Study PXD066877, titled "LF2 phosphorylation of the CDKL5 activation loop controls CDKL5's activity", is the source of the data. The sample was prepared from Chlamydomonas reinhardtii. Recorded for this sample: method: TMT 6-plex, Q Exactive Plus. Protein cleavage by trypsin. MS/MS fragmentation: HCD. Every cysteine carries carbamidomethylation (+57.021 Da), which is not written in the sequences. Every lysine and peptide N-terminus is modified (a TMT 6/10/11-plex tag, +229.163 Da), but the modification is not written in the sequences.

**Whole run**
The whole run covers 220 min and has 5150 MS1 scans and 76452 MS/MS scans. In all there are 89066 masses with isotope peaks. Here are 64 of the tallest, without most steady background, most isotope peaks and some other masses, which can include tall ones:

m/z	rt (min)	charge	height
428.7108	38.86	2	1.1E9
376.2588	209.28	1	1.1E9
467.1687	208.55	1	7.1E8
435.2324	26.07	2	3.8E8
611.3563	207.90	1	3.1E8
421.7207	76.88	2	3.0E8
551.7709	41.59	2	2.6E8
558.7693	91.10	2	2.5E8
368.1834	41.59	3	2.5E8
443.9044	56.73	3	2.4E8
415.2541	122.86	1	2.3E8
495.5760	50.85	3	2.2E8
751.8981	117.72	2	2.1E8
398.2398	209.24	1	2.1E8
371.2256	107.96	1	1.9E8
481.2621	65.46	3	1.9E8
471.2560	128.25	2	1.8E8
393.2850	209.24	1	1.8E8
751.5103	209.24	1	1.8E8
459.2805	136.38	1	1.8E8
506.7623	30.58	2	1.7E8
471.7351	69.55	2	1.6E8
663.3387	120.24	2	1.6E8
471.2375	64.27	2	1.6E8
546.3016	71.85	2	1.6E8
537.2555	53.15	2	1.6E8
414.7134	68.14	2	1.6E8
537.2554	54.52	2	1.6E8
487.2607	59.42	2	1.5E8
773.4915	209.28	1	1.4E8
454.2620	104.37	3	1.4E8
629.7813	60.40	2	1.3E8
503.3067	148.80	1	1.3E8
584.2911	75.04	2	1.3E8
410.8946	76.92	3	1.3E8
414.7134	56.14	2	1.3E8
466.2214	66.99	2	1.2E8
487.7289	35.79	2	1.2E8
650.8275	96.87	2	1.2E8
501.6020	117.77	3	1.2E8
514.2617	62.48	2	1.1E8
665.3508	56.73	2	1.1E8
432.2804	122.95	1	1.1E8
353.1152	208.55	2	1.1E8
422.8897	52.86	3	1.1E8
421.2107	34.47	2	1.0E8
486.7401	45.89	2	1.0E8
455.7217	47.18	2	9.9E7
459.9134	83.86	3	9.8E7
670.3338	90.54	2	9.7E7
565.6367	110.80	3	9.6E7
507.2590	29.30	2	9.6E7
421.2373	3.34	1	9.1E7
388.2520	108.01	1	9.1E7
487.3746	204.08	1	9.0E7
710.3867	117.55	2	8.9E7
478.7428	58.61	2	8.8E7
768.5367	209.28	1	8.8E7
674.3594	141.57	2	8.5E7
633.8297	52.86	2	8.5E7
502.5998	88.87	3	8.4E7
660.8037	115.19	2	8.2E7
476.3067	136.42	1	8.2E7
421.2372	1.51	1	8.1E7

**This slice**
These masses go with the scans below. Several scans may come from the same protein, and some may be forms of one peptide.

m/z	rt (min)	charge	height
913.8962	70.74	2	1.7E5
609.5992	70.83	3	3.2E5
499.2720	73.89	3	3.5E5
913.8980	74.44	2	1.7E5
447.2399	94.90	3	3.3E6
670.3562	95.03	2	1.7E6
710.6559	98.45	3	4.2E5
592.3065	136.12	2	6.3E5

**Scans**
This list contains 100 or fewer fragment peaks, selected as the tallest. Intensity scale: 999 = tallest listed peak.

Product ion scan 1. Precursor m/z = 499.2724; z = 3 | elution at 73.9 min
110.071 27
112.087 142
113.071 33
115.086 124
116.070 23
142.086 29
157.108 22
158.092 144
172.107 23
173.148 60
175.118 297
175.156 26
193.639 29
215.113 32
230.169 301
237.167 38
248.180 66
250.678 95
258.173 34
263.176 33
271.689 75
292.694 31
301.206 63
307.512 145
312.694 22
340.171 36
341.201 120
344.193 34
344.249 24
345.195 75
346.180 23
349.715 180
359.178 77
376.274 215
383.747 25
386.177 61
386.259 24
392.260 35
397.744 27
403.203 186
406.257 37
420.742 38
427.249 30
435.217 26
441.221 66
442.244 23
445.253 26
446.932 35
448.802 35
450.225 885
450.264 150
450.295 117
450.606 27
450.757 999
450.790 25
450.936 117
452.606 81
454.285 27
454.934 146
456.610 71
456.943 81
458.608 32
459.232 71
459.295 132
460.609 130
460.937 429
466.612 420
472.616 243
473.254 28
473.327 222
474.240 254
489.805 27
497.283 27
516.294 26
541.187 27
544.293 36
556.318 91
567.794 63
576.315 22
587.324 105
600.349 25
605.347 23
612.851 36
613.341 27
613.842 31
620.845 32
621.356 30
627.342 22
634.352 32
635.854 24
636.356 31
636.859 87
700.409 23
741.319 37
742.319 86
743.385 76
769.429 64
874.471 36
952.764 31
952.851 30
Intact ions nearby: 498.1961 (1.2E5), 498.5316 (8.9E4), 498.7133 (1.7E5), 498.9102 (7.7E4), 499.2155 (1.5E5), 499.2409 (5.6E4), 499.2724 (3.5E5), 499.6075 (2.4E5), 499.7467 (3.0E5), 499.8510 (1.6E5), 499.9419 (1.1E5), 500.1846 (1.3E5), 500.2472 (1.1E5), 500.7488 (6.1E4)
Matched peaks: y1 +R at 175.118 | y4 +GGG at 346.180 | y5 +G at 403.203 | y6 +A at 474.240 | y7 +L at 587.324 | y8 +L at 700.409 | b1²⁺ +R at 193.639 | b2²⁺ +R at 271.689 | y1-H2O at 157.108 | y1-NH3 at 158.092 | y2-NH3 at 215.113 | y5-NH3 at 386.177 | y9-H3PO4 at 769.429 | b2-NH3²⁺ at 263.176 | b4-H3PO4²⁺ at 349.715 | b5-H3PO4²⁺ at 406.257 | p-H3PO4³⁺ at 466.612 | imm R-NH3 at 112.087 | tag ion at 230.169
Hits:
* RRSS(ph)LLAGGGGR	probable
* RRS(ph)SLLAGGGGR	unlikely
Source protein: Uncharacterized protein (CHLRE_04g228100v5, A8ITB6)

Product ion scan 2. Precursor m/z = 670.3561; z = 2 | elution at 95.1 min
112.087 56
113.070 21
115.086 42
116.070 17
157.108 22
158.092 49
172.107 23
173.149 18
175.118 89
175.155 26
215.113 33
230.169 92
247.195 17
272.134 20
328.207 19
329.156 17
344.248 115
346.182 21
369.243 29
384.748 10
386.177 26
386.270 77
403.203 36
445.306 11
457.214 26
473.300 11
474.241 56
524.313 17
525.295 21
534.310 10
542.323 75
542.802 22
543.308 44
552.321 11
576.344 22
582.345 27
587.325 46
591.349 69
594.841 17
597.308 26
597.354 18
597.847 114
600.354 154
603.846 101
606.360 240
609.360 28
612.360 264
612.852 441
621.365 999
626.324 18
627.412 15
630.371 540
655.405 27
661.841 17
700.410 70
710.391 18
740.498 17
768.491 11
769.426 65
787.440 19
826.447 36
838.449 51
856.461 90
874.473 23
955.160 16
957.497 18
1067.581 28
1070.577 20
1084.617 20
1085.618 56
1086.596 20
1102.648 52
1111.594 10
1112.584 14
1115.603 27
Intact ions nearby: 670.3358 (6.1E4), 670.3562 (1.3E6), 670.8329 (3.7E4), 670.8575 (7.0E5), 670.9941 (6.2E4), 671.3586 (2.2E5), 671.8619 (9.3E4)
Against scan 1, the neutral mass is about 156.10 Da lighter. The peaks in common include that scan's y1, y4, y5, y6, y7 and y8.
Matched peaks: y1 +R at 175.118 | y4 +GGG at 346.182 | y5 +G at 403.203 | y6 +A at 474.241 | y7 +L at 587.325 | y8 +L at 700.410 | b1 +R at 386.270 | b2 +S at 473.300 | y1-H2O at 157.108 | y1-NH3 at 158.092 | y2-NH3 at 215.113 | y3-NH3 at 272.134 | y4-NH3 at 329.156 | y5-NH3 at 386.177 | y6-NH3 at 457.214 | y9-H3PO4 at 769.426 | y10-H3PO4 at 856.461 | b3-H3PO4 at 542.323 | b4-H3PO4 at 655.405 | b5-H3PO4 at 768.491 | b5-H3PO4²⁺ at 384.748 | b10-H3PO4²⁺ at 534.310 | a2 at 445.306 | p-H3PO4²⁺ at 621.365 | p-NH3²⁺ at 661.841 | imm R-NH3 at 112.087 | tag ion at 230.169
Hits:
* RSS(ph)LLAGGGGR	probable
* RS(ph)SLLAGGGGR	unlikely
Source protein: Uncharacterized protein (CHLRE_04g228100v5, A8ITB6)

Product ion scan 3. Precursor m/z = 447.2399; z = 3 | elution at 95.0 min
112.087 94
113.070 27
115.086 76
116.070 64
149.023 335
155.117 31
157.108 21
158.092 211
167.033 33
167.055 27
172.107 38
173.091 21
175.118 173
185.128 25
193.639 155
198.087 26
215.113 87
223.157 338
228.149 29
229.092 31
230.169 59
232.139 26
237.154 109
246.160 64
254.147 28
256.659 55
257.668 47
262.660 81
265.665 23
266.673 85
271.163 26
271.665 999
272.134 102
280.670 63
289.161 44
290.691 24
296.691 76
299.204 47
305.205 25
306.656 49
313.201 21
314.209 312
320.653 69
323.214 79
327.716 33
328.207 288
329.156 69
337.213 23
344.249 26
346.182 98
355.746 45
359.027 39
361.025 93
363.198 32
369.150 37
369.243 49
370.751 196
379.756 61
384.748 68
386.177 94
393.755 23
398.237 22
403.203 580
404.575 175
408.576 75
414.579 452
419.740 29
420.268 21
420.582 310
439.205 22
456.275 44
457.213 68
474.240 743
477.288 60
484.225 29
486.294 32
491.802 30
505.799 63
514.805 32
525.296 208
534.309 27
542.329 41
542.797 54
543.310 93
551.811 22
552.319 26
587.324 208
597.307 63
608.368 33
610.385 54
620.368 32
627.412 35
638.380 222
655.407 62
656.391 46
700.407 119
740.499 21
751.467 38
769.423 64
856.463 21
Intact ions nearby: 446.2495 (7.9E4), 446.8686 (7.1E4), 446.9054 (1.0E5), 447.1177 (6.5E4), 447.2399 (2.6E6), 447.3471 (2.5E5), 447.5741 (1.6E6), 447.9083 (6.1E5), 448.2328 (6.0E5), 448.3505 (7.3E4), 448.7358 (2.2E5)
The same neutral mass as scan 2, in a different charge state and at about the same time. Recurring here: that scan's y1, y4, y5, y6, y7 and y8.
Matched peaks: y1 +R at 175.118 | y2 +G at 232.139 | y3 +G at 289.161 | y4 +G at 346.182 | y5 +G at 403.203 | y6 +A at 474.240 | y7 +L at 587.324 | y8 +L at 700.407 | b1²⁺ +R at 193.639 | b2²⁺ +S at 237.154 | b3²⁺ +S(ph) at 320.653 | y1-H2O at 157.108 | y1-NH3 at 158.092 | y2-NH3 at 215.113 | y3-NH3 at 272.134 | y4-NH3 at 329.156 | y5-NH3 at 386.177 | y6-NH3 at 457.213 | y9-H3PO4 at 769.423 | y10-H3PO4 at 856.463 | b2-NH3 at 456.275 | b2-H2O²⁺ at 228.149 | b3-H3PO4²⁺ at 271.665 | b4-H3PO4 at 655.407 | b4-H3PO4²⁺ at 328.207 | b5-H3PO4²⁺ at 384.748 | b6-H3PO4²⁺ at 420.268 | b8-H3PO4²⁺ at 477.288 | b9-H3PO4²⁺ at 505.799 | b10-H3PO4²⁺ at 534.309 | p-H3PO4³⁺ at 414.579 | int(LA) at 185.128 | int(GGGG) at 229.092 | imm R-NH3 at 112.087 | tag ion at 230.169
Hits:
* RSS(ph)LLAGGGGR	probable
Source protein: Uncharacterized protein (CHLRE_04g228100v5, A8ITB6)

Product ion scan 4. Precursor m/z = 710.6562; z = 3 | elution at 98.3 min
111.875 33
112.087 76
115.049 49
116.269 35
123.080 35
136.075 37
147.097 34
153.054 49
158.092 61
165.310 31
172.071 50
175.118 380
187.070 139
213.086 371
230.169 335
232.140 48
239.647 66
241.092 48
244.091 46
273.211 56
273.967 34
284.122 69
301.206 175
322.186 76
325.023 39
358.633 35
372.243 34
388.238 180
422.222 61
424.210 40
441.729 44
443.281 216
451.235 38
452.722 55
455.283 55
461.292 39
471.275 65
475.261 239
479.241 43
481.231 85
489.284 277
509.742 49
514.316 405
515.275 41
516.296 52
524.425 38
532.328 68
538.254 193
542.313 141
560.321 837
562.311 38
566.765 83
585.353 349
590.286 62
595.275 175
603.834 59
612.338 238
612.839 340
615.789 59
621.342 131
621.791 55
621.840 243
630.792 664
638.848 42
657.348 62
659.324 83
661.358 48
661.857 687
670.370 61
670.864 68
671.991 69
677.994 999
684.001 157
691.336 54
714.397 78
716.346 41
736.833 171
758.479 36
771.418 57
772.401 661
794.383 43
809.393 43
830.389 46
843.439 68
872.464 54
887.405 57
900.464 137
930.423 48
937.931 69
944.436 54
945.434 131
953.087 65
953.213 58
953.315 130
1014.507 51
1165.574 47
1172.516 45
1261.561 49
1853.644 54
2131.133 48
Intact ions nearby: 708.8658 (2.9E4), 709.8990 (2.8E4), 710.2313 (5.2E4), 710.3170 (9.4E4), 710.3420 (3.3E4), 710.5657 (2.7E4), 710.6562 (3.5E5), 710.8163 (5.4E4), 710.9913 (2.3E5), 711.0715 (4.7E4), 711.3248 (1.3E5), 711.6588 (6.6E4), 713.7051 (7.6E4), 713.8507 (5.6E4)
Matched peaks: y1 +R at 175.118 | y2 +F at 322.186 | y3²⁺ +R at 239.647 | b1 +A at 301.206 | b2 +S at 388.238 | b3 +T at 489.284 | b4 +A at 560.321 | b6 +PD at 772.401 | b7 +A at 843.439 | b8 +G at 900.464 | b10 +GG at 1014.507 | y1-NH3 at 158.092 | y8-H3PO4²⁺ at 424.210 | y9-H3PO4²⁺ at 452.722 | y10-H3PO4²⁺ at 481.231 | y11-H3PO4²⁺ at 509.742 | y12-H3PO4²⁺ at 538.254 | y13-H3PO4²⁺ at 566.765 | y14-H3PO4²⁺ at 595.275 | y15-H3PO4²⁺ at 630.792 | y17-H3PO4²⁺ at 736.833 | b3-H2O at 471.275 | b4-H2O at 542.313 | a1 at 273.211 | a3 at 461.292 | a4 at 532.328 | a8 at 872.464 | p-H3PO4³⁺ at 677.994 | int(GG) at 115.049 | int(GGG) at 172.071 | int(DA) at 187.070 | int(PD) at 213.086 | int(DAG) at 244.091 | int(APD) at 284.122 | imm R-NH3 at 112.087 | tag ion at 230.169
Hits:
* ASTAPDAGGGGGGGGGS(ph)ERFR	confident
Source protein: Uncharacterized protein (CHLRE_04g228100v5, A8ITB6)

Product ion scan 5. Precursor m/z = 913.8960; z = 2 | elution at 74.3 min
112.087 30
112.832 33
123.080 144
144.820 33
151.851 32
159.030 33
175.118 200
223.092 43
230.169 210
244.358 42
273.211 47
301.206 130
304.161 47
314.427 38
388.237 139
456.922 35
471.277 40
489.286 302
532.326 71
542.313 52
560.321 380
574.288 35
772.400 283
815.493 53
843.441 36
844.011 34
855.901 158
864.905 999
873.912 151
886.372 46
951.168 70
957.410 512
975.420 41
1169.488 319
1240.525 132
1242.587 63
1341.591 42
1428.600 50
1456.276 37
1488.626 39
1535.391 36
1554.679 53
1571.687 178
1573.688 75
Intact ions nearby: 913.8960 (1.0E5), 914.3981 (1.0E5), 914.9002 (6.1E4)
Against scan 4, the neutral mass is about 303.17 Da lighter. Shared peaks include that scan's b1, b2, b3, b4, b6, b7 and y1.
Matched peaks: y1 +R at 175.118 | y2 +E at 304.161 | b1 +A at 301.206 | b2 +S at 388.237 | b3 +T at 489.286 | b4 +A at 560.321 | b6 +PD at 772.400 | b7 +A at 843.441 | b14 at 1242.587 | y12-H3PO4 at 886.372 | y13-H3PO4 at 957.410 | y15-H3PO4 at 1169.488 | y16-H3PO4 at 1240.525 | y18-H3PO4 at 1428.600 | b3-H2O at 471.277 | b4-H2O at 542.313 | b18-H3PO4 at 1554.679 | a1 at 273.211 | a4 at 532.326 | p-H3PO4²⁺ at 864.905 | imm R-NH3 at 112.087 | tag ion at 230.169
Hits:
* ASTAPDAGGGGGGGGGS(ph)ER	confident
Source protein: Uncharacterized protein (CHLRE_04g228100v5, A8ITB6)

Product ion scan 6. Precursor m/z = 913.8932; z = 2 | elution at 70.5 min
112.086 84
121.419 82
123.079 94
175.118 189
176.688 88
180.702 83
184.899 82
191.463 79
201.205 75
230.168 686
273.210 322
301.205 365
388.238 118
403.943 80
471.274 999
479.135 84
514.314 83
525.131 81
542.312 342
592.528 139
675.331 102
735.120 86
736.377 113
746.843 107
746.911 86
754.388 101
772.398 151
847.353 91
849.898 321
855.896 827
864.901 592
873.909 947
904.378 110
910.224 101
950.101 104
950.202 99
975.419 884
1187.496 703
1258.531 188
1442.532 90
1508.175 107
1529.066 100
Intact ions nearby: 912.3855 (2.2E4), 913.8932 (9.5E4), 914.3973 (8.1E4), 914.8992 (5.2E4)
The same precursor as scan 5, but 4 min earlier. A modification may sit on another residue here, which would move the fragments between the two sites. Recurring here: scan 5's b1, b2 and y1.
Matched peaks: y1 +R at 175.118 | y11 at 847.353 | y12 +G at 904.378 | y13 +A at 975.419 | y15 +PD at 1187.496 | y16 +A at 1258.531 | b1 +A at 301.205 | b2 +S at 388.238 | b3-H3PO4 at 471.274 | b4-H3PO4 at 542.312 | b6-H3PO4 at 754.388 | a1 at 273.210 | p-H3PO4²⁺ at 864.901 | imm R-NH3 at 112.086 | tag ion at 230.168
Hits:
* AST(ph)APDAGGGGGGGGGSER	probable
Source protein: Uncharacterized protein (CHLRE_04g228100v5, A8ITB6)

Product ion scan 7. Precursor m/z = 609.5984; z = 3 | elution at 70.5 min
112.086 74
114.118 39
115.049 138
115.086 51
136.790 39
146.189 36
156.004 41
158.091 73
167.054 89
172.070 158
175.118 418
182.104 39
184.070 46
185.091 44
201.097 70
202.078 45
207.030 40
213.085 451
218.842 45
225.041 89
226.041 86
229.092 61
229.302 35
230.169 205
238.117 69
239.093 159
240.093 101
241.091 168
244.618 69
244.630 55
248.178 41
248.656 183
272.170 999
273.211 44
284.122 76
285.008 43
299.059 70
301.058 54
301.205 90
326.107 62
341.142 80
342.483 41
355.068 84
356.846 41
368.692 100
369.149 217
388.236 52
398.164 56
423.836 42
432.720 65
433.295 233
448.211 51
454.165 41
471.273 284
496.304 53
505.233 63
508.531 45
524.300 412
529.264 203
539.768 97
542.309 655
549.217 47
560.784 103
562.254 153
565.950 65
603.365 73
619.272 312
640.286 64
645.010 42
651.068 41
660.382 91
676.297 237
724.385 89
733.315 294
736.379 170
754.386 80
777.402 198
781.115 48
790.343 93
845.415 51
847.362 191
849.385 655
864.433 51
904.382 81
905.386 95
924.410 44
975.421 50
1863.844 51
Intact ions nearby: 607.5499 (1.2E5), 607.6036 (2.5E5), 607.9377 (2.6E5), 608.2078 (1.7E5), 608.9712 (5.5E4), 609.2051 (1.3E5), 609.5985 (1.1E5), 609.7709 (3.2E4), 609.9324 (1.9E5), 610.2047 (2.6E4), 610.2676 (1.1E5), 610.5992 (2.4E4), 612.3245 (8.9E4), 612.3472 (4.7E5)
The same neutral mass as scan 6, at another charge and at about the same time. Shared peaks include scan 6's b1, b2, y1, y11, y12 and y13.
Matched peaks: y1 +R at 175.118 | y4 +GSE at 448.211 | y5 +G at 505.233 | y6 +G at 562.254 | y7 +G at 619.272 | y8 +G at 676.297 | y9 +G at 733.315 | y10 +G at 790.343 | y11 +G at 847.362 | y12 +G at 904.382 | y13 +A at 975.421 | b1 +A at 301.205 | b2 +S at 388.236 | b4 +T(ph)A at 640.286 | y1-NH3 at 158.091 | b3-H3PO4 at 471.273 | b4-H3PO4 at 542.309 | b6-H3PO4 at 754.386 | b7-H2O at 905.386 | a1 at 273.211 | int(GGG) at 172.070 | int(GGGG) at 229.092 | int(APD) at 284.122 | int(PDAG) at 341.142 | int(PDAGG) at 398.164 | imm R-NH3 at 112.086 | tag ion at 230.169
Hits:
* AST(ph)APDAGGGGGGGGGSER	probable
Source protein: Uncharacterized protein (CHLRE_04g228100v5, A8ITB6)

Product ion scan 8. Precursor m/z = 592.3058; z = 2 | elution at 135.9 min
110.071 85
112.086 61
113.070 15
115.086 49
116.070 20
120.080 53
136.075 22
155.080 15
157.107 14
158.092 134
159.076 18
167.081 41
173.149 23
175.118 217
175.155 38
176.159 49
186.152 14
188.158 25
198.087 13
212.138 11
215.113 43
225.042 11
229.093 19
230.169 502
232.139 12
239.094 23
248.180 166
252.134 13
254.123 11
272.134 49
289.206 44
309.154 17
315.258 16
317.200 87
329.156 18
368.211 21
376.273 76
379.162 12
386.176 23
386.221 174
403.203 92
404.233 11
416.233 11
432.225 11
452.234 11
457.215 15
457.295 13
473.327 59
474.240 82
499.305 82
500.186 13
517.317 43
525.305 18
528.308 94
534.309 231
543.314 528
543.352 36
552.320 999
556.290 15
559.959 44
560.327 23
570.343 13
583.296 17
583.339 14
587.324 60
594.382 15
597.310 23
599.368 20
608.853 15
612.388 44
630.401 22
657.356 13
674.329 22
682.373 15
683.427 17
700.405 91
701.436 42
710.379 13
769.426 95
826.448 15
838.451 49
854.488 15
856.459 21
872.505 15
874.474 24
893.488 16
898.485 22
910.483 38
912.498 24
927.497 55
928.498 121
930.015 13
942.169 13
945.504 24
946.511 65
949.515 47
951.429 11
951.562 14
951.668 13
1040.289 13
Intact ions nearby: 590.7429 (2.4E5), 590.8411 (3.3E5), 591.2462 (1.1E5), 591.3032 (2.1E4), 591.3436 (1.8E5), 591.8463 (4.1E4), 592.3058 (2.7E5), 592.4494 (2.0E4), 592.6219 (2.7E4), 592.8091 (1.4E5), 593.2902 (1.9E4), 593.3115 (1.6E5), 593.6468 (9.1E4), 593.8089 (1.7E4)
Against scan 2, this peptide measures about 156.10 Da lighter. The peaks in common include that scan's y1, y5, y6, y7 and y8. Moved by the same mass: that scan's b2 to 317.200 (b1 here).
Matched peaks: y1 +R at 175.118 | y2 +G at 232.139 | y5 +GGG at 403.203 | y6 +A at 474.240 | y7 +L at 587.324 | y8 +L at 700.405 | b1 +S at 317.200 | y1-H2O at 157.107 | y1-NH3 at 158.092 | y2-NH3 at 215.113 | y3-NH3 at 272.134 | y4-NH3 at 329.156 | y5-NH3 at 386.176 | y6-NH3 at 457.215 | y9-H3PO4 at 769.426 | b2-H3PO4 at 386.221 | b3-H3PO4 at 499.305 | b4-H3PO4 at 612.388 | b5-H3PO4 at 683.427 | b8-H3PO4 at 854.488 | a1 at 289.206 | p-H3PO4²⁺ at 543.314 | p-H2O²⁺ at 583.296 | int(GGGG) at 229.093 | imm R-NH3 at 112.086 | tag ion at 230.169
Hits:
* SS(ph)LLAGGGGR	confident
Source protein: Uncharacterized protein (CHLRE_04g228100v5, A8ITB6)

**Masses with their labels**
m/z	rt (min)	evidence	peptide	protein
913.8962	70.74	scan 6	AST(ph)APDAGGGGGGGGGSER	Uncharacterized protein (A8ITB6)
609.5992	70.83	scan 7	AST(ph)APDAGGGGGGGGGSER	Uncharacterized protein (A8ITB6)
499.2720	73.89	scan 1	RRSS(ph)LLAGGGGR (site uncertain)	Uncharacterized protein (A8ITB6)
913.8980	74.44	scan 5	ASTAPDAGGGGGGGGGS(ph)ER	Uncharacterized protein (A8ITB6)
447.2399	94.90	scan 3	RSS(ph)LLAGGGGR	Uncharacterized protein (A8ITB6)
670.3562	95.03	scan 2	RSS(ph)LLAGGGGR (site uncertain)	Uncharacterized protein (A8ITB6)
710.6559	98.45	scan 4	ASTAPDAGGGGGGGGGS(ph)ERFR	Uncharacterized protein (A8ITB6)
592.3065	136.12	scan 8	SS(ph)LLAGGGGR	Uncharacterized protein (A8ITB6)

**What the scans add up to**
- Scans 1, 2, 3, 4, 5, 6, 7 and 8: 5 peptides of Uncharacterized protein (CHLRE_04g228100v5, A8ITB6). These scans cover residues 30-62 of its 170 residues.